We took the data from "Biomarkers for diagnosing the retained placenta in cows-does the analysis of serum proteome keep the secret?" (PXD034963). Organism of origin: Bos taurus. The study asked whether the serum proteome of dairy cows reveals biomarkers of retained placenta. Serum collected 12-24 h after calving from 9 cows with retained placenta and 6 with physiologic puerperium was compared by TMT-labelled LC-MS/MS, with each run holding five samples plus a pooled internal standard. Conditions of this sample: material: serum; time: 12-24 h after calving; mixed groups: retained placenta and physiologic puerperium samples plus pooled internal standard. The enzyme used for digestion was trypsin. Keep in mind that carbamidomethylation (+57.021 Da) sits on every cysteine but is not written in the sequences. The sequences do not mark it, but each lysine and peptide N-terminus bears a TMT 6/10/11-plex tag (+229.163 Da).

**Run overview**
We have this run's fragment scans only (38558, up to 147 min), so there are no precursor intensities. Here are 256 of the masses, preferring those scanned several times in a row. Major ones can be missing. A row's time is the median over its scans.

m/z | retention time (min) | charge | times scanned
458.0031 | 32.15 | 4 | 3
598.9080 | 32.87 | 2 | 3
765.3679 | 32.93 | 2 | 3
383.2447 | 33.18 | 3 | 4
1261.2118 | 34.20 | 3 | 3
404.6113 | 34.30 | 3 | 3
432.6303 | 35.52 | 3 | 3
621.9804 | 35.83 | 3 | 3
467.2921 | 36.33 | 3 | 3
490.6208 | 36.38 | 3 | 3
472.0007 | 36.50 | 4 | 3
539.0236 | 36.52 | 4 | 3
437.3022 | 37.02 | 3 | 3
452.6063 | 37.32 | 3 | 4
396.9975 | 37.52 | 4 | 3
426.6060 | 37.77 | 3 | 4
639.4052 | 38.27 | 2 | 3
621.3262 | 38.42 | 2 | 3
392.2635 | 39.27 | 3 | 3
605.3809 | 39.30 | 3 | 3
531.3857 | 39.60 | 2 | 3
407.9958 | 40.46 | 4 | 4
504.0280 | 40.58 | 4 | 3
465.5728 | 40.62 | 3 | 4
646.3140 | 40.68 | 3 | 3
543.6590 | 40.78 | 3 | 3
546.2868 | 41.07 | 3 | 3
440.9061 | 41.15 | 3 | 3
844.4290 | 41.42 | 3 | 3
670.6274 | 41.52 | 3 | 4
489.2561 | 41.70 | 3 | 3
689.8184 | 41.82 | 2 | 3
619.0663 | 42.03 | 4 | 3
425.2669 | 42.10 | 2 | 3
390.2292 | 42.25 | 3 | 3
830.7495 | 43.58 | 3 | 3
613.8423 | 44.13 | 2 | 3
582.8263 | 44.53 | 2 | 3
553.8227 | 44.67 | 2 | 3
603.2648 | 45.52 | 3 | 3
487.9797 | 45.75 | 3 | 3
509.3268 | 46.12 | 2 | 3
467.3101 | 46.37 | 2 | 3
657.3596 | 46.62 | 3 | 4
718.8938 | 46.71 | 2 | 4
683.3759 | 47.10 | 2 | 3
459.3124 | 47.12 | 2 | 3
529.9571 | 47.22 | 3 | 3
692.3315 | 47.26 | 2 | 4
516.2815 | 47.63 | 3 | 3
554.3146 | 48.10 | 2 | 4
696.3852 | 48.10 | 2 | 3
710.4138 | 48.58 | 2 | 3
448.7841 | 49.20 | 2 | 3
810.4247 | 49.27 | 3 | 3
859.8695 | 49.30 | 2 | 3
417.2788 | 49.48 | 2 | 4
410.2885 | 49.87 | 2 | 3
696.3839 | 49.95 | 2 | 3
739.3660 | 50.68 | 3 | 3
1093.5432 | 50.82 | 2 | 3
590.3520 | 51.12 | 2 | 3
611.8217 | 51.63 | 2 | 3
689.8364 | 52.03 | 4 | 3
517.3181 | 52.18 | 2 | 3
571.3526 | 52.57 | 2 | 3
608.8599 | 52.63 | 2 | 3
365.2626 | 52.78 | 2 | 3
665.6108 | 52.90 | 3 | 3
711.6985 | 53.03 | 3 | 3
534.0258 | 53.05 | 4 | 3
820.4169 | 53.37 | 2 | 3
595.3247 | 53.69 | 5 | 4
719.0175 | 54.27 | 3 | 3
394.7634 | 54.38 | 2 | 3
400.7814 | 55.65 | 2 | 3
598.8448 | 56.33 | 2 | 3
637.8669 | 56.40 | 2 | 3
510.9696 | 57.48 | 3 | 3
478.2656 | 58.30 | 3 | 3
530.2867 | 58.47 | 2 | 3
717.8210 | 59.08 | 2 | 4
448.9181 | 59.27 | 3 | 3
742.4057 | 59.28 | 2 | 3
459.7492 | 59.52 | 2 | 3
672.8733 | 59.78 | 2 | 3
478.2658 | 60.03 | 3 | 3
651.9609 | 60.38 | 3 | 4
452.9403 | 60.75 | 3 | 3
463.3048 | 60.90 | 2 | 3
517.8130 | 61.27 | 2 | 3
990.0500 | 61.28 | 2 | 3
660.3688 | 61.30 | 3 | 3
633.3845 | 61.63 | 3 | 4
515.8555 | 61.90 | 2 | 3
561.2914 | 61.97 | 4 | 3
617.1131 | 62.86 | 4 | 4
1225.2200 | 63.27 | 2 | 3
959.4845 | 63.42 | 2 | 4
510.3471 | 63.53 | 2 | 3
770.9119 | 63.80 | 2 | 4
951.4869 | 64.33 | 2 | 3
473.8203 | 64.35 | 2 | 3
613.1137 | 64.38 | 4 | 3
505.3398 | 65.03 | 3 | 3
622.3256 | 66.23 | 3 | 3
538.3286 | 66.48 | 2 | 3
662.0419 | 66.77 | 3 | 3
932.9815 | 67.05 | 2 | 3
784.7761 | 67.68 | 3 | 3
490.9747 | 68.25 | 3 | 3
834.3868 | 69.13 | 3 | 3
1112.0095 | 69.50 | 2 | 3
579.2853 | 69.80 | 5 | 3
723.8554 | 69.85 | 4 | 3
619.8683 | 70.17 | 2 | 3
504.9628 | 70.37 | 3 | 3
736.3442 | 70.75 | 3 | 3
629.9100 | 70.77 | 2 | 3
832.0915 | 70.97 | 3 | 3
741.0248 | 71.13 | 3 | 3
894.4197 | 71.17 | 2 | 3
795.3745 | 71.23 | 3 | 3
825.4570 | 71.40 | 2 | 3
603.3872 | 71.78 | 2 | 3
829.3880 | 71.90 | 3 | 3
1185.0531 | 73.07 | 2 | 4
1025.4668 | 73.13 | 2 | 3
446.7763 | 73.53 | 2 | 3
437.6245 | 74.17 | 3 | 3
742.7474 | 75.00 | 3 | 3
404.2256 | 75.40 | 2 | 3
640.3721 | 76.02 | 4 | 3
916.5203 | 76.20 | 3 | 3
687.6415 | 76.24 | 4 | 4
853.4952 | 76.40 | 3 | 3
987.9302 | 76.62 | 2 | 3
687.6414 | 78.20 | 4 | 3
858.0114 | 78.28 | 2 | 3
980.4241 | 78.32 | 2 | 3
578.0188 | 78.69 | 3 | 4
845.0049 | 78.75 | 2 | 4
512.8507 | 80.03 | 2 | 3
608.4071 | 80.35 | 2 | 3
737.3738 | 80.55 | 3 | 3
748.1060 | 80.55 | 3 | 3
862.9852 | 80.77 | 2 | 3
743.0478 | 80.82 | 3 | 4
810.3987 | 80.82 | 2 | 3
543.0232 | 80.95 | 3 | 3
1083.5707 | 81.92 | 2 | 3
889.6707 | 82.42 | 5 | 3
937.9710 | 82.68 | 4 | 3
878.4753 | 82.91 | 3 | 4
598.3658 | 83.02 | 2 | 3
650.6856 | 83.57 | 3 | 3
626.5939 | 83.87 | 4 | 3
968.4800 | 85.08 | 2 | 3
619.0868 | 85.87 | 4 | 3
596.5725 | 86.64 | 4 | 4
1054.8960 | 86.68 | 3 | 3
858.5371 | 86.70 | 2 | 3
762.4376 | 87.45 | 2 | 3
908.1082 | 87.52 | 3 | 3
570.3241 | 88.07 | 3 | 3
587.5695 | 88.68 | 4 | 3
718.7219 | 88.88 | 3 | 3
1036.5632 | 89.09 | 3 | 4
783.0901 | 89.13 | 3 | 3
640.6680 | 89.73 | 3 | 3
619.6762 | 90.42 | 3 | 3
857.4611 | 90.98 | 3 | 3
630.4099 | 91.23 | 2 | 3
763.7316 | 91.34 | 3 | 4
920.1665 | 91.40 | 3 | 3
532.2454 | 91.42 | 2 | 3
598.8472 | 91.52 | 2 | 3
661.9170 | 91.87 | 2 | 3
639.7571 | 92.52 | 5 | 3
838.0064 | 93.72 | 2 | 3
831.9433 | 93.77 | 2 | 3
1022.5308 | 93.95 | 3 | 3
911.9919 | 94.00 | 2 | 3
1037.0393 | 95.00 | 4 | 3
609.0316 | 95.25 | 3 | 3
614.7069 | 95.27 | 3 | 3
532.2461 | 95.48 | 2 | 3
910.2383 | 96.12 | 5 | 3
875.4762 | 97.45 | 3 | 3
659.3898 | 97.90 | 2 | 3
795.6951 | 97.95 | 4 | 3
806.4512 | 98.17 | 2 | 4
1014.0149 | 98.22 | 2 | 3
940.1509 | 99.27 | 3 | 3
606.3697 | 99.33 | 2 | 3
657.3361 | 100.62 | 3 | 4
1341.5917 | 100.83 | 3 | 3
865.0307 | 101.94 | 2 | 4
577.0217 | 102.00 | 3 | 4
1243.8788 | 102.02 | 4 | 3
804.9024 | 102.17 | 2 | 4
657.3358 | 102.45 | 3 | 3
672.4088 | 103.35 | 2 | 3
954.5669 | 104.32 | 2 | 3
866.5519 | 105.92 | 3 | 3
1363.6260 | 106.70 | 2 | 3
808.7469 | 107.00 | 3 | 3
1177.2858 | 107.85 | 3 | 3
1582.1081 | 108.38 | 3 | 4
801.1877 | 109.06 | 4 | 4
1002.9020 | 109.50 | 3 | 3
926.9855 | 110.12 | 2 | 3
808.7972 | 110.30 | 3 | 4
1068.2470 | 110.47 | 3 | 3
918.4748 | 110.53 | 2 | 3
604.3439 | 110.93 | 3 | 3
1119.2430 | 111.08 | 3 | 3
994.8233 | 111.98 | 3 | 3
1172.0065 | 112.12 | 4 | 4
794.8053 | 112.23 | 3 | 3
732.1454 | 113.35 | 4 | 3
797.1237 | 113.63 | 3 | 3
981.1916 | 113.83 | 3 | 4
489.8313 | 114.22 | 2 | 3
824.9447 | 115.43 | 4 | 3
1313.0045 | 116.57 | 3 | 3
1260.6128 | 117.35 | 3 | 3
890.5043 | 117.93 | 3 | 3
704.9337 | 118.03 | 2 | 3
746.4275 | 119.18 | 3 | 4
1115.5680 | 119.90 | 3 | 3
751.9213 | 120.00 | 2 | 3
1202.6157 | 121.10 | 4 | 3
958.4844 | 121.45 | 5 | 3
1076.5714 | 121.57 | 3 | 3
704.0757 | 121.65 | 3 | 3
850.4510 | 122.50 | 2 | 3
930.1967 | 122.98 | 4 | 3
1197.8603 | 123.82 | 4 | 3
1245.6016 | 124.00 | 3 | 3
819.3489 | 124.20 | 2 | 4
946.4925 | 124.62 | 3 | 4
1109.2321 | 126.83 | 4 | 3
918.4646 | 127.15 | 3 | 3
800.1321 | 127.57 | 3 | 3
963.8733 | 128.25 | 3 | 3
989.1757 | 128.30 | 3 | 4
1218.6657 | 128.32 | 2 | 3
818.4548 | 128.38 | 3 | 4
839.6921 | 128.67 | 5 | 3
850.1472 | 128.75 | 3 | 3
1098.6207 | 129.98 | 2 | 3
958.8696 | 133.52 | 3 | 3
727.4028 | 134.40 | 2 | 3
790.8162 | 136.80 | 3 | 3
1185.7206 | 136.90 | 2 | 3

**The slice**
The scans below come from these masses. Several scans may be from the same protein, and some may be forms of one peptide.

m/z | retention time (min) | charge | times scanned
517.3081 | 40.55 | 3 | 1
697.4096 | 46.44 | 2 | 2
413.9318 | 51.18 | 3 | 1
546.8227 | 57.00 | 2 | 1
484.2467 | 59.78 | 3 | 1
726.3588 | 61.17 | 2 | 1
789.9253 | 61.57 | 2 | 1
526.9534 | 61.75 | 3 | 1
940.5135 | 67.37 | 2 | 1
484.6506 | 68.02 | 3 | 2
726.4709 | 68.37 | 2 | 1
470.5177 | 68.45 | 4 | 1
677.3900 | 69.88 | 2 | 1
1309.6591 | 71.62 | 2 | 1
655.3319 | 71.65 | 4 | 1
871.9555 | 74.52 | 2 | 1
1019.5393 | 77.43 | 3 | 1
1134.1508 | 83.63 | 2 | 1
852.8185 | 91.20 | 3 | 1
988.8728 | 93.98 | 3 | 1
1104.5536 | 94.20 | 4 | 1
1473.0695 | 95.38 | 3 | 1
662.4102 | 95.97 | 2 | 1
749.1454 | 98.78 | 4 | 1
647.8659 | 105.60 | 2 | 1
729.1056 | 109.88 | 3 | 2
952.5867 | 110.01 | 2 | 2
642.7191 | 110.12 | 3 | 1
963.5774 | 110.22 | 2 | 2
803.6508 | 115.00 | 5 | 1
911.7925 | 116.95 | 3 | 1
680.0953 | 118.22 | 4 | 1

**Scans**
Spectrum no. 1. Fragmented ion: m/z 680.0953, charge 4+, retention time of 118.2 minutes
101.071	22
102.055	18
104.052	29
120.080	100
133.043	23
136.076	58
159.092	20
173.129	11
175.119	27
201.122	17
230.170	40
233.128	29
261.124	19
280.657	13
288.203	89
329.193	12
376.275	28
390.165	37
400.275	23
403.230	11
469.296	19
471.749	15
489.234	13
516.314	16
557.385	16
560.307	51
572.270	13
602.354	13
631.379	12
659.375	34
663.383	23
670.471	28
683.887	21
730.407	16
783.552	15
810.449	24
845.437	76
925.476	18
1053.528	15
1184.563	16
Top candidate: GICVADPYEVTVMQDFFIDLR
Certainty: 99%
Competing matches: -
Interpreted peaks: 175.119 is y1 +R, 288.203 is y2 +L, 403.230 is y3 +D, 516.314 is y4 +I, 663.383 is y5 +F, 810.449 is y6 +F, 925.476 is y7 +D, 1053.528 is y8 +Q, 1184.563 is y9 +M, 400.275 is b2 +GI, 560.307 is b3 +C, 659.375 is b4 +V, 730.407 is b5 +A, 845.437 is b6 +D, 631.379 is a4, 173.129 is VT-CO internal, 201.122 is VT internal, 233.128 is PY-CO internal, 261.124 is PY internal, 390.165 is PYE internal, 489.234 is PYEV internal, 101.071 is imm. Q, 102.055 is imm. E, 104.052 is imm. M, 120.080 is imm. F, 133.043 is imm. C(cam), 136.076 is imm. Y, 230.170 is whole tag

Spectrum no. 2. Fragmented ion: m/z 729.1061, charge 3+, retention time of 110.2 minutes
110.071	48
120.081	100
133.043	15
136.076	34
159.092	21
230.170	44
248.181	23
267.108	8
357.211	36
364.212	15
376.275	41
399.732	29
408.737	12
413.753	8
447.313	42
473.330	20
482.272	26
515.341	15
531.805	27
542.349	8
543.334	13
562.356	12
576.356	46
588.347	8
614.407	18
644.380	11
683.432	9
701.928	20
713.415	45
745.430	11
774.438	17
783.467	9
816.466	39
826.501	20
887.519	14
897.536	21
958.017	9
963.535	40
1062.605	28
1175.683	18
Top candidate: DVSLTAFVLIALHEAK
Certainty: 99%
Competing matches: -
Interpreted peaks: 376.275 is y1 +K, 447.313 is y2 +A, 576.356 is y3 +E, 713.415 is y4 +H, 357.211 is y4²⁺, 826.501 is y5 +L, 413.753 is y5²⁺, 897.536 is y6 +A, 562.356 is y8²⁺ +LI, 644.380 is b4, 745.430 is b5 +T, 816.466 is b6 +A, 963.535 is b7 +F, 1062.605 is b8 +V, 1175.683 is b9 +L, 267.108 is HE internal, 110.071 is imm. H, 120.081 is imm. F, 230.170 is whole tag

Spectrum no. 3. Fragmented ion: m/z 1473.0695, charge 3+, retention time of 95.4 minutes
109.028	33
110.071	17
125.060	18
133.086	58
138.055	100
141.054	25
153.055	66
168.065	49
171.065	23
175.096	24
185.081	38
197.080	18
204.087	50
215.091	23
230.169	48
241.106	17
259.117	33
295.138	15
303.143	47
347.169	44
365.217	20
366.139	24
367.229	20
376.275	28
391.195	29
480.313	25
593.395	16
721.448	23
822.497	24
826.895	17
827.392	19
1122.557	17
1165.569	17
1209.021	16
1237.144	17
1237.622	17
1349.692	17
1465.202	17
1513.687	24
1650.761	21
Top candidate: HLIQTPSGCGEQN[+0.9840]MIGMTPTVIAVHYLDSTDQWEK picked at isotope +1
Certainty: 30%
Competing matches: HLIQTPSGCGEQNMIGMTPTVIAVHYLDSTDQWEK picked at isotope +2 - 25%; HLIQTPSGCGEQ[+0.9840]NMIGMTPTVIAVHYLDSTDQWEK picked at isotope +1 - 5%; anything else - 40%
Interpreted peaks under the best match: 376.275 is y1 +K, 1122.557 is y7, 367.229 is b1 +H, 480.313 is b2 +L, 593.395 is b3 +I, 721.448 is b4 +Q, 822.497 is b5 +T, 826.895 is b13²⁺, 110.071 is imm. H, 230.169 is whole tag, 827.392 is b13²⁺+i

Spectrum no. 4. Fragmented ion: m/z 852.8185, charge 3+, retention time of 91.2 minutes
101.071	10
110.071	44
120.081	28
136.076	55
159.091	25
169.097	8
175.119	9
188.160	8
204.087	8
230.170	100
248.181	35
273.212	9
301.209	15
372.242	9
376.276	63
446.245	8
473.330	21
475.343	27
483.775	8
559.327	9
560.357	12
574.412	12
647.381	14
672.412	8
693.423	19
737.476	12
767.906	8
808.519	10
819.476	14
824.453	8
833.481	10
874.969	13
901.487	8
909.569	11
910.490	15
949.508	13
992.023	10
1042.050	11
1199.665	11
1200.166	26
Top candidate: AAFQYRPPSTWLTAYVVK
Certainty: 99%
Competing matches: -
Interpreted peaks: 376.276 is y1 +K, 475.343 is y2 +V, 574.412 is y3 +V, 737.476 is y4 +Y, 808.519 is y5 +A, 909.569 is y6 +T, 301.209 is b1 +A, 372.242 is b2 +A, 647.381 is b4 +FQ, 483.775 is b6²⁺ +YR, 767.906 is b11²⁺, 824.453 is b12²⁺ +L, 874.969 is b13²⁺ +T, 910.490 is b14²⁺ +A, 992.023 is b15²⁺ +Y, 949.508 is b6-NH3, 901.487 is b14-H2O²⁺, 273.212 is a1, 101.071 is imm. Q, 120.081 is imm. F, 136.076 is imm. Y, 159.091 is imm. W, 230.170 is whole tag

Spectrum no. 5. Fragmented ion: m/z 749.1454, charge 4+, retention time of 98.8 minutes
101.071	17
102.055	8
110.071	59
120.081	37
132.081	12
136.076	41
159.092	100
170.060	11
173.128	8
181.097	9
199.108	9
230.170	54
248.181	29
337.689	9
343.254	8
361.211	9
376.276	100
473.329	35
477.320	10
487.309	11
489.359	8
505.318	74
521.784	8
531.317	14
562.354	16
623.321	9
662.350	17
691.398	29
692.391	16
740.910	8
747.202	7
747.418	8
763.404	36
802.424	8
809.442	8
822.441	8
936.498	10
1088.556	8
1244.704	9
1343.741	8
Top candidate: MIGMTPTVIAVHYLDSTDQWEK
Certainty: 99%
Competing matches: -
Interpreted peaks: 376.276 is y1 +K, 505.318 is y2 +E, 691.398 is y3 +W, 361.211 is b1 +M, 531.317 is b3 +IG, 662.350 is b4 +M, 763.404 is b5 +T, 1244.704 is b10, 1343.741 is b11 +V, 740.910 is b12²⁺ +H, 822.441 is b13²⁺ +Y, 936.498 is b15²⁺ +LD, 487.309 is y2-H2O, 337.689 is y3-NH3²⁺, 802.424 is y4-NH3, 181.097 is TP-H2O internal, 199.108 is TP internal, 101.071 is imm. Q, 102.055 is imm. E, 110.071 is imm. H, 136.076 is imm. Y, 159.092 is imm. W, 230.170 is whole tag

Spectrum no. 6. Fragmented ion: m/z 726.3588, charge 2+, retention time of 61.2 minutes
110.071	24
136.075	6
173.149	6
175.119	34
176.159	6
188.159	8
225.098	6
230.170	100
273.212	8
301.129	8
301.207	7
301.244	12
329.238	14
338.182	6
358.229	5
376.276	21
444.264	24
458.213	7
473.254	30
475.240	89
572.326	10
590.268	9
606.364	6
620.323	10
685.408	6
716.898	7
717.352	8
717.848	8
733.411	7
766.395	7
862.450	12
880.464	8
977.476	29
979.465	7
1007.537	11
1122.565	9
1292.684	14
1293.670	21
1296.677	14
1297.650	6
Top candidate: AGDFLEN[+0.9840]HYR
Certainty: 99%
Competing matches: -
Interpreted peaks: 175.119 is y1 +R, 338.182 is y2 +Y, 475.240 is y3 +H, 590.268 is y4 +N[+0.9840], 979.465 is y7 +FLE, 301.207 is b1 +A, 358.229 is b2 +G, 473.254 is b3 +D, 620.323 is b4 +F, 733.411 is b5 +L, 862.450 is b6 +E, 977.476 is b7 +N[+0.9840], 458.213 is y3-NH3, 273.212 is a1, 717.352 is p-H2O²⁺, 717.848 is p-NH3²⁺, 301.129 is HY internal, 110.071 is imm. H, 136.075 is imm. Y, 230.170 is whole tag

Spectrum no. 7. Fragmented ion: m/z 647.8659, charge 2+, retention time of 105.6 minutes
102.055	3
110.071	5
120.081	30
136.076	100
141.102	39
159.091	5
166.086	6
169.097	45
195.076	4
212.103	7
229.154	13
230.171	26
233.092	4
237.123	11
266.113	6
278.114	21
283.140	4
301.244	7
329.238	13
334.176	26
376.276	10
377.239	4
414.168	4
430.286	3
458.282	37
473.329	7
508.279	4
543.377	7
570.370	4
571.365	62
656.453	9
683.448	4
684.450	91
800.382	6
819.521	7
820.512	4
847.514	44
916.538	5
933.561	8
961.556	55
Top candidate: VELLYNPAF
Certainty: 99%
Competing matches: -
Interpreted peaks: 166.086 is y1 +F, 237.123 is y2 +A, 334.176 is y3 +P, 329.238 is b1 +V, 458.282 is b2 +E, 571.365 is b3 +L, 684.450 is b4 +L, 847.514 is b5 +Y, 961.556 is b6 +N, 301.244 is a1, 430.286 is a2, 656.453 is a4, 819.521 is a5, 933.561 is a6, 141.102 is PA-CO internal, 169.097 is PA internal, 212.103 is NP internal, 278.114 is YN internal, 283.140 is NPA internal, 102.055 is imm. E, 120.081 is imm. F, 136.076 is imm. Y, 230.171 is whole tag

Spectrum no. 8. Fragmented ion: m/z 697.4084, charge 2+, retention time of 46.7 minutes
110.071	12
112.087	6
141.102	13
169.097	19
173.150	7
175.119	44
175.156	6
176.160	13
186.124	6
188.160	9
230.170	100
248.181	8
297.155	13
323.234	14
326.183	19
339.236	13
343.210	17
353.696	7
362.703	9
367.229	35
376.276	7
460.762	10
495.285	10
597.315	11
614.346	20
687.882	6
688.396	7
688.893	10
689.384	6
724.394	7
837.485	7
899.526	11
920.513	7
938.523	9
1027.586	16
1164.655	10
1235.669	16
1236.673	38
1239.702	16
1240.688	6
Top candidate: HQQTITIPAR
Certainty: 99%
Competing matches: -
Interpreted peaks: 175.119 is y1 +R, 343.210 is y3 +PA, 899.526 is y8, 1027.586 is y9 +Q, 367.229 is b1 +H, 495.285 is b2 +Q, 724.394 is b4 +QT, 837.485 is b5 +I, 938.523 is b6 +T, 326.183 is y3-NH3, 920.513 is b6-H2O, 460.762 is b6-H2O²⁺, 339.236 is a1, 688.396 is p-H2O²⁺, 688.893 is p-NH3²⁺, 110.071 is imm. H, 112.087 is imm. R-NH3, 230.170 is whole tag

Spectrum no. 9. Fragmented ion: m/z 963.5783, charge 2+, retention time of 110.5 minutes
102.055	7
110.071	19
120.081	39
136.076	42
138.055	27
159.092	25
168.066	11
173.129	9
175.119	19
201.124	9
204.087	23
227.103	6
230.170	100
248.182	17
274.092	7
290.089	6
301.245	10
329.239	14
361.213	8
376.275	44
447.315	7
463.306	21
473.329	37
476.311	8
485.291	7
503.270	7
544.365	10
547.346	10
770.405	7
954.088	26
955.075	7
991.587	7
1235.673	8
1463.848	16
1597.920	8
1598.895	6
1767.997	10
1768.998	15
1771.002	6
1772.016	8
Top candidate: VFALAANLIAIDSK + a sodium ion in place of a proton (+21.982 Da) (site open)
Certainty: 40%
Competing matches: anything else - 60%
Interpreted peaks: 376.275 is y1 +K, 463.306 is y2 +S, 1597.920 is y13, 329.239 is b1 +V, 476.311 is b2 +F, 547.346 is b3 +A, 1463.848 is b12, 301.245 is a1, 955.075 is p-NH3²⁺, 120.081 is imm. F, 230.170 is whole tag

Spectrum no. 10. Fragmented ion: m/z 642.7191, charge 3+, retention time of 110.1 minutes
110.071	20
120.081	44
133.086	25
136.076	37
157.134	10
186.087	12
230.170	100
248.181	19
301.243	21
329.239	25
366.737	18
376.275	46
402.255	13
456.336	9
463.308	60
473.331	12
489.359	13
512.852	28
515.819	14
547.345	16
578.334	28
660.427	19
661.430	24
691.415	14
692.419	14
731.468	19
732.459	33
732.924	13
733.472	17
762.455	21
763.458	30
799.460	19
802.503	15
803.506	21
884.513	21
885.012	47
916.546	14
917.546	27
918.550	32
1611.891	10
Top candidate: unidentified

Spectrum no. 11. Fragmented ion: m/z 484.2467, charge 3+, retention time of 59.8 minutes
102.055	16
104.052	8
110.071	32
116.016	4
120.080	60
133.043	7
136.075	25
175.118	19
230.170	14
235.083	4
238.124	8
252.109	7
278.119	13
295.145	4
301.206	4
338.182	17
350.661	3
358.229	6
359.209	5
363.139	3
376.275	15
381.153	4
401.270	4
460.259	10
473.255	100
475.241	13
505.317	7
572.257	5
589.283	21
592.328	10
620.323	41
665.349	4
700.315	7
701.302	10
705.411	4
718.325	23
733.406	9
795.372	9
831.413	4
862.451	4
Relative to scan 6, this peptide measures about 0.98 Da lighter. Recurring here: scan 6's b2, b3, b4, b5, b6, y1, y2 and y3. Shifted by that mass: scan 6's y4 to 589.283.
Top candidate: AGDFLENHYR
Certainty: 99%
Competing matches: -
Interpreted peaks: 175.118 is y1 +R, 338.182 is y2 +Y, 475.241 is y3 +H, 238.124 is y3²⁺, 589.283 is y4 +N, 295.145 is y4²⁺, 718.325 is y5 +E, 831.413 is y6 +L, 301.206 is b1 +A, 358.229 is b2 +G, 473.255 is b3 +D, 620.323 is b4 +F, 733.406 is b5 +L, 862.451 is b6 +E, 572.257 is y4-NH3, 700.315 is y5-H2O, 701.302 is y5-NH3, 350.661 is y5-H2O²⁺, 592.328 is a4, 705.411 is a5, 252.109 is NH internal, 363.139 is ENH-H2O internal, 381.153 is ENH internal, 102.055 is imm. E, 110.071 is imm. H, 120.080 is imm. F, 136.075 is imm. Y, 230.170 is whole tag

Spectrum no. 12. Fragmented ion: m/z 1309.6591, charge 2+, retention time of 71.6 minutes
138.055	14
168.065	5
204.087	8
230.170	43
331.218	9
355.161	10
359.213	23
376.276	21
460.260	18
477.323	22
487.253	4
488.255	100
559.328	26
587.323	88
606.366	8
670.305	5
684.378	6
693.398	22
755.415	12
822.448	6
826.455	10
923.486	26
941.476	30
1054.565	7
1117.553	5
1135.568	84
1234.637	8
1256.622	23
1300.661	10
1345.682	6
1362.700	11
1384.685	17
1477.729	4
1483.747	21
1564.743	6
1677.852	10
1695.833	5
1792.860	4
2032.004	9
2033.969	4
Top candidate: EEVPAADLSDQVPDTESETK
Certainty: 99%
Competing matches: -
Interpreted peaks: 376.276 is y1 +K, 477.323 is y2 +T, 606.366 is y3 +E, 693.398 is y4 +S, 822.448 is y5 +E, 923.486 is y6 +T, 1135.568 is y8 +PD, 1234.637 is y9 +V, 1362.700 is y10 +Q, 1477.729 is y11 +D, 1564.743 is y12 +S, 1677.852 is y13 +L, 1792.860 is y14 +D, 2032.004 is y17 +PAA, 359.213 is b1 +E, 488.255 is b2 +E, 587.323 is b3 +V, 684.378 is b4 +P, 755.415 is b5 +A, 826.455 is b6 +A, 941.476 is b7 +D, 1054.565 is b8 +L, 1256.622 is b10 +SD, 1384.685 is b11 +Q, 1483.747 is b12 +V, 1695.833 is b14 +PD, 1117.553 is y8-H2O, 1345.682 is y10-NH3, 331.218 is a1, 460.260 is a2, 559.328 is a3, 1300.661 is p-H2O²⁺, 355.161 is PAAD internal, 230.170 is whole tag

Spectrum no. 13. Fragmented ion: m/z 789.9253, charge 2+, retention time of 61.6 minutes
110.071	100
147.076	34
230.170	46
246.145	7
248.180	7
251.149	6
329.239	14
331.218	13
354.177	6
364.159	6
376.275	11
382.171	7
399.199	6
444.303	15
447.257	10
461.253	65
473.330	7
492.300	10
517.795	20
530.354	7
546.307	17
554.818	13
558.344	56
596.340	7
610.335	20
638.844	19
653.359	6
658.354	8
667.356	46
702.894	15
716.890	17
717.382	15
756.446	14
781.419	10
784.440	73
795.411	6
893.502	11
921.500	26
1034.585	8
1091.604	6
Top candidate: TLNPEHLGQGGVQ
Certainty: 99%
Competing matches: -
Interpreted peaks: 147.076 is y1 +Q, 246.145 is y2 +V, 658.354 is y7, 795.411 is y8 +H, 331.218 is b1 +T, 444.303 is b2 +L, 558.344 is b3 +N, 784.440 is b5 +PE, 921.500 is b6 +H, 461.253 is b6²⁺, 1034.585 is b7 +L, 517.795 is b7²⁺, 1091.604 is b8 +G, 546.307 is b8²⁺, 610.335 is b9²⁺ +Q, 638.844 is b10²⁺ +G, 667.356 is b11²⁺ +G, 716.890 is b12²⁺ +V, 530.354 is a3, 756.446 is a5, 893.502 is a6, 781.419 is p-NH3²⁺, 251.149 is HL internal, 364.159 is PEH internal, 110.071 is imm. H, 230.170 is whole tag

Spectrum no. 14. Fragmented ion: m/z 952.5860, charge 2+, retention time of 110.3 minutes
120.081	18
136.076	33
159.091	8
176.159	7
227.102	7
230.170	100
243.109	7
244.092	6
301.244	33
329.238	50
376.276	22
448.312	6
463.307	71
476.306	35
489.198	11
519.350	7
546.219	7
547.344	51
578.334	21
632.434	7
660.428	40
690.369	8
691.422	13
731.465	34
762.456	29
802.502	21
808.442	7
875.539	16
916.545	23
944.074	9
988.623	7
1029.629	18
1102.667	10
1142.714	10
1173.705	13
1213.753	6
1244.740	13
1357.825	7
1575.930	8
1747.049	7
Top candidate: VFALAANLIAIDSK
Certainty: 99%
Competing matches: -
Interpreted peaks: 376.276 is y1 +K, 463.307 is y2 +S, 578.334 is y3 +D, 691.422 is y4 +I, 762.456 is y5 +A, 875.539 is y6 +I, 988.623 is y7 +L, 1102.667 is y8 +N, 1173.705 is y9 +A, 1244.740 is y10 +A, 1357.825 is y11 +L, 1575.930 is y13 +FA, 329.238 is b1 +V, 476.306 is b2 +F, 547.344 is b3 +A, 660.428 is b4 +L, 731.465 is b5 +A, 802.502 is b6 +A, 916.545 is b7 +N, 1029.629 is b8 +L, 1142.714 is b9 +I, 1213.753 is b10 +A, 301.244 is a1, 448.312 is a2, 519.350 is a3, 632.434 is a4, 944.074 is p-NH3²⁺, 120.081 is imm. F, 230.170 is whole tag

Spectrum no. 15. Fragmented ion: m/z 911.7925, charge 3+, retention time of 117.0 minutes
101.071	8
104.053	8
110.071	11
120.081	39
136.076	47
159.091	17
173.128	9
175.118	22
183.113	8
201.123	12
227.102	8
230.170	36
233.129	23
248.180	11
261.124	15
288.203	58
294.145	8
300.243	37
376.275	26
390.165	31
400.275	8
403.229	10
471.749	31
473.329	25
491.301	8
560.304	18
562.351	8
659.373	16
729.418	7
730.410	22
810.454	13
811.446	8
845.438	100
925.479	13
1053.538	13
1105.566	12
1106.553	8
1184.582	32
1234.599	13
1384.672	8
Relative to scan 1, this peptide measures about 16.00 Da heavier. Recurring here: that scan's b5, b6, y1, y2, y3, y6, y7 and y8.
Top candidate: GICVADPYEVTVM[+15.9949]QDFFIDLR
Certainty: 90%
Competing matches: -
Interpreted peaks: 175.118 is y1 +R, 288.203 is y2 +L, 403.229 is y3 +D, 810.454 is y6 +FFI, 925.479 is y7 +D, 1053.538 is y8 +Q, 400.275 is b2 +GI, 560.304 is b3 +C, 659.373 is b4 +V, 730.410 is b5 +A, 845.438 is b6 +D, 1105.566 is b8 +PY, 1234.599 is b9 +E, 173.128 is VT-CO internal, 183.113 is VT-H2O internal, 201.123 is VT internal, 233.129 is PY-CO internal, 261.124 is PY internal, 390.165 is PYE internal, 101.071 is imm. Q, 104.053 is imm. M, 120.081 is imm. F, 136.076 is imm. Y, 230.170 is whole tag

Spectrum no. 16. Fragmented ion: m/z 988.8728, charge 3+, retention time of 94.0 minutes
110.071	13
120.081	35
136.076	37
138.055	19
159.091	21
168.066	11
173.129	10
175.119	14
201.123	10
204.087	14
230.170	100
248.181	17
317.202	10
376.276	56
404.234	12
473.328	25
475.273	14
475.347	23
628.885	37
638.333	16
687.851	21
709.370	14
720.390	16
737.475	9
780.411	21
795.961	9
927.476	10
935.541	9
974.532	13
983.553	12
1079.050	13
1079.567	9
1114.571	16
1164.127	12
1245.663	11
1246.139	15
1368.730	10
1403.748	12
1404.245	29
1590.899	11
Compared with scan 4, this peptide measures about 408.16 Da heavier. Recurring here: that scan's y1, y2 and y4. Shifted by that mass, divided by the ion's charge: scan 4's b1 to 709.370 (b5 here), b2 to 780.411 (b6 here), b6²⁺ to 687.851 (b10²⁺ here), b13²⁺ to 1079.050 (b17²⁺ here), b14²⁺ to 1114.571 (b18²⁺ here).
Top candidate: SSAYAAFQYRPPSTWLTAYVVK
Certainty: 99%
Competing matches: -
Interpreted peaks: 376.276 is y1 +K, 475.347 is y2 +V, 737.475 is y4 +YV, 1590.899 is y12, 795.961 is y12²⁺, 1164.127 is y18²⁺, 1245.663 is y19²⁺ +Y, 317.202 is b1 +S, 404.234 is b2 +S, 475.273 is b3 +A, 638.333 is b4 +Y, 709.370 is b5 +A, 780.411 is b6 +A, 927.476 is b7 +F, 687.851 is b10²⁺ +QYR, 1079.050 is b17²⁺, 1114.571 is b18²⁺ +A, 120.081 is imm. F, 136.076 is imm. Y, 159.091 is imm. W, 230.170 is whole tag

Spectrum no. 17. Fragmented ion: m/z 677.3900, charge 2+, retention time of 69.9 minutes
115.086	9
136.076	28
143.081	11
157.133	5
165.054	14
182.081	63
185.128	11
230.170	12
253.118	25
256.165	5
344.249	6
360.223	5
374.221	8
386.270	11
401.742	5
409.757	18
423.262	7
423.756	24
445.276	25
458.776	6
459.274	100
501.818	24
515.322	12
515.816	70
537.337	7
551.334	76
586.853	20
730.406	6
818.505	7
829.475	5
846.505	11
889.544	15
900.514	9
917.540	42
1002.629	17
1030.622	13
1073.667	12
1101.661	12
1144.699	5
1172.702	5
Top candidate: RPYTVAIAAY
Certainty: 99%
Competing matches: -
Interpreted peaks: 182.081 is y1 +Y, 253.118 is y2 +A, 386.270 is b1 +R, 846.505 is b5, 423.756 is b5²⁺, 917.540 is b6 +A, 459.274 is b6²⁺, 1030.622 is b7 +I, 515.816 is b7²⁺, 1101.661 is b8 +A, 551.334 is b8²⁺, 1172.702 is b9 +A, 586.853 is b9²⁺, 730.406 is b4-NH3, 829.475 is b5-NH3, 900.514 is b6-NH3, 818.505 is a5, 889.544 is a6, 1002.629 is a7, 1073.667 is a8, 1144.699 is a9, 115.086 is AA-CO internal, 143.081 is AA internal, 157.133 is AI-CO internal, 185.128 is AI internal, 256.165 is AIA internal, 136.076 is imm. Y, 230.170 is whole tag

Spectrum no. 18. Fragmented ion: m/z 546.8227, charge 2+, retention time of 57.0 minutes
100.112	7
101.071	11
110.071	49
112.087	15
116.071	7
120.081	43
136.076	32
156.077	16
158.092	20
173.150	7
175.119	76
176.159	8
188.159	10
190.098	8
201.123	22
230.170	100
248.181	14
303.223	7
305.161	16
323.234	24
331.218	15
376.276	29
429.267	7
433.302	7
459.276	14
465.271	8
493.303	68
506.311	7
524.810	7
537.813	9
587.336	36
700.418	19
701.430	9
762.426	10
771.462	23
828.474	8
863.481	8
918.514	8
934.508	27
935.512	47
Top candidate: TQQLAFR
Certainty: 99%
Competing matches: -
Interpreted peaks: 175.119 is y1 +R, 506.311 is y4 +LAF, 762.426 is y6 +QQ, 331.218 is b1 +T, 459.276 is b2 +Q, 587.336 is b3 +Q, 700.418 is b4 +L, 771.462 is b5 +A, 158.092 is y1-NH3, 305.161 is y2-NH3, 303.223 is a1, 537.813 is p-H2O²⁺, 101.071 is imm. Q, 112.087 is imm. R-NH3, 120.081 is imm. F, 230.170 is whole tag

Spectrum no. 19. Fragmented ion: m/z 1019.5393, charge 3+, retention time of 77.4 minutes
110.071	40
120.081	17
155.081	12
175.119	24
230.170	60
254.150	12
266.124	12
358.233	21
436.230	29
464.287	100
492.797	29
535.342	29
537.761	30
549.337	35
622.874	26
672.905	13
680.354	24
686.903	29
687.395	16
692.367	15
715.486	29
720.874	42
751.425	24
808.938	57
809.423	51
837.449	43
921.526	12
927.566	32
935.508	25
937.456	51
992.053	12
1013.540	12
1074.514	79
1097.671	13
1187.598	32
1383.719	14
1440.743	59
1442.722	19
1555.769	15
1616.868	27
Top candidate: QKPDGIFQEDGPVIHQEMIGGFR
Certainty: 99%
Competing matches: -
Interpreted peaks: 175.119 is y1 +R, 436.230 is y4 +GGF, 680.354 is y6 +MI, 937.456 is y8 +QE, 1074.514 is y9 +H, 537.761 is y9²⁺, 1187.598 is y10 +I, 1383.719 is y12 +PV, 692.367 is y12²⁺, 1440.743 is y13 +G, 720.874 is y13²⁺, 1555.769 is y14 +D, 715.486 is b2 +QK, 927.566 is b4 +PD, 464.287 is b4²⁺, 492.797 is b5²⁺ +G, 1097.671 is b6 +I, 549.337 is b6²⁺, 622.874 is b7²⁺ +F, 686.903 is b8²⁺ +Q, 751.425 is b9²⁺ +E, 1616.868 is b10 +D, 808.938 is b10²⁺, 837.449 is b11²⁺ +G, 935.508 is b13²⁺ +PV, 992.053 is b14²⁺ +I, 1013.540 is p-H2O³⁺, 155.081 is GP internal, 254.150 is GPV internal, 266.124 is HQ internal, 110.071 is imm. H, 120.081 is imm. F, 230.170 is whole tag

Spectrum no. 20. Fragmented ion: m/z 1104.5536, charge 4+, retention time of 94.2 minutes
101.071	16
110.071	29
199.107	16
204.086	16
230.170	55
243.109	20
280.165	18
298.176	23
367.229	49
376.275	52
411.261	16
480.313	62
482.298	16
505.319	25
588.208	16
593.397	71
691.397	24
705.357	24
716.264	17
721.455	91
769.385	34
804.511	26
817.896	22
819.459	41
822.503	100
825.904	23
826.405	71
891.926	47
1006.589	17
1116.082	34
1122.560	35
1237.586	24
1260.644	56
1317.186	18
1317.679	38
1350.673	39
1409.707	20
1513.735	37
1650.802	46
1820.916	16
Against scan 5, this peptide measures about 1421.63 Da heavier. Shared peaks include scan 5's y1, y2 and y3.
Top candidate: HLIQTPSGCGEQNMIGMTPTVIAVHYLDSTDQWEK
Certainty: 99%
Competing matches: -
Interpreted peaks: 376.275 is y1 +K, 505.319 is y2 +E, 691.397 is y3 +W, 819.459 is y4 +Q, 1122.560 is y7 +STD, 1237.586 is y8 +D, 1350.673 is y9 +L, 1513.735 is y10 +Y, 1650.802 is y11 +H, 825.904 is y11²⁺, 1820.916 is y13 +AV, 1116.082 is y17²⁺, 1260.644 is y20²⁺ +GMT, 1317.186 is y21²⁺ +I, 367.229 is b1 +H, 480.313 is b2 +L, 593.397 is b3 +I, 721.455 is b4 +Q, 822.503 is b5 +T, 1006.589 is b7 +PS, 1409.707 is b11, 705.357 is b11²⁺, 769.385 is b12²⁺ +Q, 826.405 is b13²⁺ +N, 891.926 is b14²⁺ +M, 817.896 is b13-NH3²⁺, 199.107 is TP internal, 243.109 is QN internal, 280.165 is PTV-H2O internal, 298.176 is PTV internal, 411.261 is PTVI internal, 482.298 is PTVIA internal, 588.208 is PSGCGE internal, 101.071 is imm. Q, 110.071 is imm. H, 230.170 is whole tag, 1317.679 is y21²⁺+i

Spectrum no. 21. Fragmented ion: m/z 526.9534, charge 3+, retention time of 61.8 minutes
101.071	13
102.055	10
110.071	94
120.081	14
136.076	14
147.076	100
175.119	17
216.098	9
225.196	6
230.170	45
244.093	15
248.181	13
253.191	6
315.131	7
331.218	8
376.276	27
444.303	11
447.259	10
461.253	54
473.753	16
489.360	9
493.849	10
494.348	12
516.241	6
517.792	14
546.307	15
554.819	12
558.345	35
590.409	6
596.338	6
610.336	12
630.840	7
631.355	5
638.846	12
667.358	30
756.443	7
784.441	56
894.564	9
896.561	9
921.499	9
Same neutral mass as scan 13, in a different charge state and at about the same time. Shared peaks include that scan's b6, b6²⁺, b7²⁺, b8²⁺, b9²⁺, b10²⁺, b11²⁺ and y1.
Top candidate: TLNPEHLGQGGVQ
Certainty: 99%
Competing matches: -
Interpreted peaks: 147.076 is y1 +Q, 331.218 is b1 +T, 444.303 is b2 +L, 558.345 is b3 +N, 784.441 is b5 +PE, 921.499 is b6 +H, 461.253 is b6²⁺, 517.792 is b7²⁺ +L, 546.307 is b8²⁺ +G, 610.336 is b9²⁺ +Q, 638.846 is b10²⁺ +G, 667.358 is b11²⁺ +G, 756.443 is a5, 101.071 is imm. Q, 102.055 is imm. E, 110.071 is imm. H, 230.170 is whole tag

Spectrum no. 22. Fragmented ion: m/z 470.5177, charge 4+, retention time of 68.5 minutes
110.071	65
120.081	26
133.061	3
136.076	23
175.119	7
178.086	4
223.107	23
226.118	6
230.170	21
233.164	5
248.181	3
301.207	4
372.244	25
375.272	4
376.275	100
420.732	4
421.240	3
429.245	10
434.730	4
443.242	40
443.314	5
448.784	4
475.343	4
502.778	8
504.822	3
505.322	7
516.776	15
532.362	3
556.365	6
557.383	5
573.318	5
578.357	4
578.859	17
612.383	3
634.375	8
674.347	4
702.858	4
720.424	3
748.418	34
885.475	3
Top candidate: AAVYNHFISDGVK
Certainty: 99%
Competing matches: -
Interpreted peaks: 376.275 is y1 +K, 475.343 is y2 +V, 532.362 is y3 +G, 301.207 is b1 +A, 372.244 is b2 +A, 634.375 is b4 +VY, 748.418 is b5 +N, 885.475 is b6 +H, 443.242 is b6²⁺, 516.776 is b7²⁺ +F, 573.318 is b8²⁺ +I, 674.347 is b10²⁺ +SD, 702.858 is b11²⁺ +G, 434.730 is b6-NH3²⁺, 443.314 is a3, 720.424 is a5, 110.071 is imm. H, 120.081 is imm. F, 136.076 is imm. Y, 230.170 is whole tag

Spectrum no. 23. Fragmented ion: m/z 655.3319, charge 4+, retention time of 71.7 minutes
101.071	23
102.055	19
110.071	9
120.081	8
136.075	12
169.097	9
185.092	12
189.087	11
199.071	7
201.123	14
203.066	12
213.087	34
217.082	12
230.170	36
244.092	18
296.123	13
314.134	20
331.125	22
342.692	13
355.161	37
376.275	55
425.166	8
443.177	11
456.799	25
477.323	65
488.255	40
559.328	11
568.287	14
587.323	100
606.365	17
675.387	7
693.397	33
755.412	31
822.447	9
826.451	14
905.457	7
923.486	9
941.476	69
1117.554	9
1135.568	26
Same neutral mass as scan 12, in a different charge state and at about the same time. Recurring here: scan 12's b7, y1, y2, y3, y4, y5, y6 and y8.
Top candidate: EEVPAADLSDQVPDTESETK
Certainty: 99%
Competing matches: -
Interpreted peaks: 376.275 is y1 +K, 477.323 is y2 +T, 606.365 is y3 +E, 693.397 is y4 +S, 822.447 is y5 +E, 923.486 is y6 +T, 1135.568 is y8 +PD, 568.287 is y8²⁺, 488.255 is b2 +EE, 587.323 is b3 +V, 755.412 is b5 +PA, 826.451 is b6 +A, 941.476 is b7 +D, 675.387 is y4-H2O, 1117.554 is y8-H2O, 559.328 is a3, 169.097 is PA internal, 185.092 is PD-CO internal, 189.087 is DT-CO internal, 199.071 is DT-H2O internal, 201.123 is LS internal, 203.066 is SD internal, 213.087 is PD internal, 217.082 is DT internal, 244.092 is DQ internal, 296.123 is PDT-H2O internal, 314.134 is PDT internal, 331.125 is SDQ internal, 355.161 is PAAD internal, 443.177 is PDTE internal, 101.071 is imm. Q, 102.055 is imm. E, 230.170 is whole tag

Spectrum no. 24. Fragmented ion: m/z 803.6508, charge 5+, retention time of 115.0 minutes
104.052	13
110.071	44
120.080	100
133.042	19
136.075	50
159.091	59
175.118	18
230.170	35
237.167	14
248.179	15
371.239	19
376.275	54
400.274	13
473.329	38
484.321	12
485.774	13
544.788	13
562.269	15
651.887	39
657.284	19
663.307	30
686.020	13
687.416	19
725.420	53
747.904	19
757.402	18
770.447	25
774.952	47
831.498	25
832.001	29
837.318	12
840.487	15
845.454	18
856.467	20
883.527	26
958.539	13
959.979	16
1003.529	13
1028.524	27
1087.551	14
Top candidate: EKDVSLTAFVLIALHEAKDICEAQVNSLGR
Certainty: 60%
Competing matches: anything else - 40%
Interpreted peaks: 175.118 is y1 +R, 1028.524 is y16²⁺, 686.020 is y16³⁺, 831.498 is b3 +EKD, 651.887 is b8²⁺, 725.420 is b9²⁺ +F, 774.952 is b10²⁺ +V, 110.071 is imm. H, 120.080 is imm. F, 133.042 is imm. C(cam), 230.170 is whole tag

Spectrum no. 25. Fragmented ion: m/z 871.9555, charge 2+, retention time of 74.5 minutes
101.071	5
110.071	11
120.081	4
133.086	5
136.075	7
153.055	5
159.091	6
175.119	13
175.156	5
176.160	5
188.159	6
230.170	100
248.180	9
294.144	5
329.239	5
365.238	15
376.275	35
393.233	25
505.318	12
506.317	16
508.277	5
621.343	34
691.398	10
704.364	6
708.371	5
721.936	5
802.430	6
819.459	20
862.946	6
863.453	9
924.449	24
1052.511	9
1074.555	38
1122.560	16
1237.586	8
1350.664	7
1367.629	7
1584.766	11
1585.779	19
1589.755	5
Relative to scan 5, the neutral mass is about 1250.66 Da lighter. The peaks in common include that scan's y1, y2 and y3.
Top candidate: YLDSTDQWEK
Certainty: 99%
Competing matches: -
Interpreted peaks: 376.275 is y1 +K, 505.318 is y2 +E, 691.398 is y3 +W, 819.459 is y4 +Q, 1122.560 is y7 +STD, 1237.586 is y8 +D, 1350.664 is y9 +L, 393.233 is b1 +Y, 506.317 is b2 +L, 621.343 is b3 +D, 708.371 is b4 +S, 924.449 is b6 +TD, 1052.511 is b7 +Q, 1367.629 is b9 +WE, 802.430 is y4-NH3, 365.238 is a1, 862.946 is p-H2O²⁺, 101.071 is imm. Q, 136.075 is imm. Y, 159.091 is imm. W, 230.170 is whole tag, 863.453 is p-H2O²⁺+i

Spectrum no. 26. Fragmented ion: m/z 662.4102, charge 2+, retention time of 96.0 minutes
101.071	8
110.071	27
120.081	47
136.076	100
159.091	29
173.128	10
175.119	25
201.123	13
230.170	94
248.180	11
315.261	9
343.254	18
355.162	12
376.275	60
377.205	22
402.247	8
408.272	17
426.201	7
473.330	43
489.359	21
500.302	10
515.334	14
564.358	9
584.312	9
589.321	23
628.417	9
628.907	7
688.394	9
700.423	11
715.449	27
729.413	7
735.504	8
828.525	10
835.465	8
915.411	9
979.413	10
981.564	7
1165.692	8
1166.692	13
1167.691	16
Top candidate: LMN[+0.9840]VFLK
Certainty: 95%
Competing matches: -
Interpreted peaks: 376.275 is y1 +K, 489.359 is y2 +L, 735.504 is y4 +VF, 981.564 is y6 +MN[+0.9840], 343.254 is b1 +L, 589.321 is b3 +MN[+0.9840], 688.394 is b4 +V, 835.465 is b5 +F, 315.261 is a1, 120.081 is imm. F, 230.170 is whole tag

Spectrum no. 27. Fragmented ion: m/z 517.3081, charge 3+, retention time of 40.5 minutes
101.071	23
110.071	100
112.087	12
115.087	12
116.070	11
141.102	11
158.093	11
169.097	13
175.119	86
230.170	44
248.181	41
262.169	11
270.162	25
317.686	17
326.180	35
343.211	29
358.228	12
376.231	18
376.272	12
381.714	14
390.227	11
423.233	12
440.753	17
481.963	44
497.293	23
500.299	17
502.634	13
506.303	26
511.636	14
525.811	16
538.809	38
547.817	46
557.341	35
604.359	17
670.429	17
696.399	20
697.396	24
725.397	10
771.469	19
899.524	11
Relative to scan 8, this peptide measures about 156.10 Da heavier. The peaks in common include that scan's y1, y3 and y8.
Top candidate: RHQQTITIPAR
Certainty: 99%
Competing matches: -
Interpreted peaks: 175.119 is y1 +R, 343.211 is y3 +PA, 557.341 is y5 +TI, 670.429 is y6 +I, 771.469 is y7 +T, 899.524 is y8 +Q, 262.169 is b2²⁺ +RH, 390.227 is b4²⁺ +QQ, 440.753 is b5²⁺ +T, 497.293 is b6²⁺ +I, 547.817 is b7²⁺ +T, 604.359 is b8²⁺ +I, 158.093 is y1-NH3, 326.180 is y3-NH3, 506.303 is b2-NH3, 317.686 is b3-NH3²⁺, 381.714 is b4-NH3²⁺, 538.809 is b7-H2O²⁺, 511.636 is p-NH3³⁺, 141.102 is PA-CO internal, 169.097 is PA internal, 101.071 is imm. Q, 110.071 is imm. H, 112.087 is imm. R-NH3, 230.170 is whole tag

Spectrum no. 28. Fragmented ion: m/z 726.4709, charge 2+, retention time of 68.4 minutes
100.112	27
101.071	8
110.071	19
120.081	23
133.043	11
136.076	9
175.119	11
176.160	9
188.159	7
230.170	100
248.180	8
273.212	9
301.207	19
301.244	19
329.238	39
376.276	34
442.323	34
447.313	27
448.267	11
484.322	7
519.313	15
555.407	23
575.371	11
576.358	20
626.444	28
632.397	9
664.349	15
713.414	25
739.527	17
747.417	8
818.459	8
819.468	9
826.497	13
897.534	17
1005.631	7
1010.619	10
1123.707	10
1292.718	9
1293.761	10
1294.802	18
Against scan 2, the neutral mass is about 733.37 Da lighter. Shared peaks include scan 2's y1, y2, y3, y4, y5 and y6. Shifted by that mass: scan 2's b8 to 329.238 (b1 here), b9 to 442.323 (b2 here).
Top candidate: VLIALHEAK
Certainty: 99%
Competing matches: -
Interpreted peaks: 376.276 is y1 +K, 447.313 is y2 +A, 576.358 is y3 +E, 713.414 is y4 +H, 826.497 is y5 +L, 897.534 is y6 +A, 1010.619 is y7 +I, 1123.707 is y8 +L, 329.238 is b1 +V, 442.323 is b2 +L, 555.407 is b3 +I, 626.444 is b4 +A, 739.527 is b5 +L, 1005.631 is b7 +HE, 301.244 is a1, 110.071 is imm. H, 230.170 is whole tag

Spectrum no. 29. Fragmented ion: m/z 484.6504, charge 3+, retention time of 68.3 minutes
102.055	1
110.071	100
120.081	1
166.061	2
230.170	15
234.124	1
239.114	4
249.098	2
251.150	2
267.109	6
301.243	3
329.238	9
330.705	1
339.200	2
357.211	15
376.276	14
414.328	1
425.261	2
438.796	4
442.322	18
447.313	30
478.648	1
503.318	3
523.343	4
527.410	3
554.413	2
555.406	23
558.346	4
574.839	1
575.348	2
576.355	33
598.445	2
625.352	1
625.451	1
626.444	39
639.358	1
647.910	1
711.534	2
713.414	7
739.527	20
The same neutral mass as scan 28, at another charge and at about the same time. The peaks in common include scan 28's b2, b3, b4, b5, y1, y2, y3 and y4.
Top candidate: VLIALHEAK
Certainty: 99%
Competing matches: -
Interpreted peaks: 376.276 is y1 +K, 447.313 is y2 +A, 576.355 is y3 +E, 713.414 is y4 +H, 357.211 is y4²⁺, 329.238 is b1 +V, 442.322 is b2 +L, 555.406 is b3 +I, 626.444 is b4 +A, 739.527 is b5 +L, 438.796 is b6²⁺ +H, 503.318 is b7²⁺ +E, 558.346 is y3-H2O, 301.243 is a1, 414.328 is a2, 527.410 is a3, 598.445 is a4, 711.534 is a5, 478.648 is p-H2O³⁺, 239.114 is HE-CO internal, 249.098 is HE-H2O internal, 251.150 is LH internal, 267.109 is HE internal, 102.055 is imm. E, 110.071 is imm. H, 230.170 is whole tag

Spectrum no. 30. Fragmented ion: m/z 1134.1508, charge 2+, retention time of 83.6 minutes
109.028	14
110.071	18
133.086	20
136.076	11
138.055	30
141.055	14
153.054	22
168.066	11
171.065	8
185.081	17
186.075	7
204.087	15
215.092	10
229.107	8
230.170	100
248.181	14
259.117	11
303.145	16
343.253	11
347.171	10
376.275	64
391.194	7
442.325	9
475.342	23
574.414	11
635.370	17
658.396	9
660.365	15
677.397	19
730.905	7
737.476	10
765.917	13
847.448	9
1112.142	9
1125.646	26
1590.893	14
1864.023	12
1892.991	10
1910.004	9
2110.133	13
Against scan 4, the neutral mass is about 289.15 Da lighter. Shared peaks include that scan's y1, y2, y3 and y4. Moved by the same mass, divided by the ion's charge: that scan's b14²⁺ to 765.917 (b11²⁺ here), b15²⁺ to 847.448 (b12²⁺ here).
Top candidate: QYRPPSTWLTAYVVK
Certainty: 90%
Competing matches: -
Interpreted peaks: 376.275 is y1 +K, 475.342 is y2 +V, 574.414 is y3 +V, 737.476 is y4 +Y, 1590.893 is y12, 677.397 is b3 +QYR, 765.917 is b11²⁺, 847.448 is b12²⁺ +Y, 660.365 is b3-NH3, 1125.646 is p-NH3²⁺, 136.076 is imm. Y, 230.170 is whole tag

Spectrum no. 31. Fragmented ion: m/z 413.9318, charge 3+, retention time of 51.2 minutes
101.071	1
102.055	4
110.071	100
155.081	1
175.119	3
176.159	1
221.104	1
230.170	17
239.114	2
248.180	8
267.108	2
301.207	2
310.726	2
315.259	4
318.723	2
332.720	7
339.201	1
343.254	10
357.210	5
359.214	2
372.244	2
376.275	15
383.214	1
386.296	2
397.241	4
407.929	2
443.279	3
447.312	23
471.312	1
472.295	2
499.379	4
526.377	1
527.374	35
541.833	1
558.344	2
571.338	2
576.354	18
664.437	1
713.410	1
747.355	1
Relative to scan 28, this peptide measures about 212.15 Da lighter. Shared peaks include scan 28's y1, y2, y3 and y4. Moved by the same mass: that scan's b3 to 343.254 (b1 here), b5 to 527.374 (b3 here).
Top candidate: IALHEAK
Certainty: 98%
Competing matches: -
Interpreted peaks: 376.275 is y1 +K, 447.312 is y2 +A, 576.354 is y3 +E, 713.410 is y4 +H, 357.210 is y4²⁺, 343.254 is b1 +I, 527.374 is b3 +AL, 664.437 is b4 +H, 332.720 is b4²⁺, 397.241 is b5²⁺ +E, 558.344 is y3-H2O, 315.259 is a1, 386.296 is a2, 499.379 is a3, 407.929 is p-H2O³⁺, 239.114 is HE-CO internal, 267.108 is HE internal, 102.055 is imm. E, 110.071 is imm. H, 230.170 is whole tag

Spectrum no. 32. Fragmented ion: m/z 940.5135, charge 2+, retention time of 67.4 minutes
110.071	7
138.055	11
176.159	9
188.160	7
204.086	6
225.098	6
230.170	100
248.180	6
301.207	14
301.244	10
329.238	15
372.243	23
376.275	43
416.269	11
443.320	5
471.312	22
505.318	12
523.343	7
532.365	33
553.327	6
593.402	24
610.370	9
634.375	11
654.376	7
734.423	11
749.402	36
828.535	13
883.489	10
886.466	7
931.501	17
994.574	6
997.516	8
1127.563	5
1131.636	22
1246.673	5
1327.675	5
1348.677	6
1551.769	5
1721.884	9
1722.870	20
Relative to scan 22, the neutral mass is about 0.97 Da heavier. The peaks in common include that scan's b1, b2, b4, y1 and y3. Moved by the same mass: that scan's b5 to 749.402.
Top candidate: AAVYN[+0.9840]HFISDGVK
Certainty: 90%
Competing matches: -
Interpreted peaks: 376.275 is y1 +K, 532.365 is y3 +GV, 734.423 is y5 +SD, 994.574 is y7 +FI, 1131.636 is y8 +H, 1246.673 is y9 +N[+0.9840], 301.207 is b1 +A, 372.243 is b2 +A, 471.312 is b3 +V, 634.375 is b4 +Y, 749.402 is b5 +N[+0.9840], 886.466 is b6 +H, 1348.677 is b10, 443.320 is a3, 110.071 is imm. H, 230.170 is whole tag

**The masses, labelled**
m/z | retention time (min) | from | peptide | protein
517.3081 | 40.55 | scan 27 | RHQQTITIPAR | C3
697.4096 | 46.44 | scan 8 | HQQTITIPAR | C3
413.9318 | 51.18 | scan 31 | IALHEAK | C3
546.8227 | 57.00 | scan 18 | TQQLAFR | C3
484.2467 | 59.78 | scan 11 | AGDFLENHYR | C3
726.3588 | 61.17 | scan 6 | AGDFLEN[+0.9840]HYR | C3
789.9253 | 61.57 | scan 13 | TLNPEHLGQGGVQ | C3
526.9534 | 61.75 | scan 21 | TLNPEHLGQGGVQ | C3
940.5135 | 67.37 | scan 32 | AAVYN[+0.9840]HFISDGVK | C3
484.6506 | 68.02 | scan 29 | VLIALHEAK | C3
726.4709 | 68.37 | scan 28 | VLIALHEAK | C3
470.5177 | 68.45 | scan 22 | AAVYNHFISDGVK | C3
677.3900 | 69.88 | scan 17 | RPYTVAIAAY | C3
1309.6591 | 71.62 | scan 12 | EEVPAADLSDQVPDTESETK | C3
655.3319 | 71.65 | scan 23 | EEVPAADLSDQVPDTESETK | C3
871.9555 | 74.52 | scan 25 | YLDSTDQWEK | C3
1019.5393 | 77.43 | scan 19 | QKPDGIFQEDGPVIHQEMIGGFR | C3
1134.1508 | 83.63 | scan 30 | QYRPPSTWLTAYVVK | C3
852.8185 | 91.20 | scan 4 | AAFQYRPPSTWLTAYVVK | C3
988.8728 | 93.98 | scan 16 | SSAYAAFQYRPPSTWLTAYVVK | C3
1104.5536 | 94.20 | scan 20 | HLIQTPSGCGEQNMIGMTPTVIAVHYLDSTDQWEK | C3
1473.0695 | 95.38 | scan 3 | HLIQTPSGCGEQN[+0.9840]MIGMTPTVIAVHYLDSTDQWEK picked at isotope +1 (only a guess) | C3, if the peptide is right
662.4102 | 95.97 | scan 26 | LMN[+0.9840]VFLK | C3
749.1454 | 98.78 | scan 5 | MIGMTPTVIAVHYLDSTDQWEK | C3
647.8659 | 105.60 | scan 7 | VELLYNPAF | C3
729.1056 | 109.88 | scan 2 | DVSLTAFVLIALHEAK | C3
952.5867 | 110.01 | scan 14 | VFALAANLIAIDSK | C3
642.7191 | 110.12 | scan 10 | unassigned | -
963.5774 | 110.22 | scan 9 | VFALAANLIAIDSK plus a sodium ion in place of a proton (+21.982 Da), site not determined (only a guess) | C3, if the peptide is right
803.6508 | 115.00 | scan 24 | EKDVSLTAFVLIALHEAKDICEAQVNSLGR (uncertain) | C3, if the peptide is right
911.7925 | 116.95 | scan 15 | GICVADPYEVTVM[+15.9949]QDFFIDLR | C3
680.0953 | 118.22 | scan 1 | GICVADPYEVTVMQDFFIDLR | C3

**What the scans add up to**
- Scans 1, 2, 4, 5, 6, 7, 8, 11, 12, 13, 14, 15, 16, 17, 18, 19, 20, 21, 22, 23, 25, 26, 27, 28, 29, 30, 31 and 32: 22 peptides of Complement C3 (C3, Q2UVX4). These scans cover residues 789-795, 813-833, 863-871, 880-890, 913-925, 945-957, 959-978, 1001-1035, 1053-1059, 1062-1097, 1111-1133, 1139-1154, 1171-1180 and 1184-1193 of its 1661 residues. Scans 3, 9 and 24 may belong here too.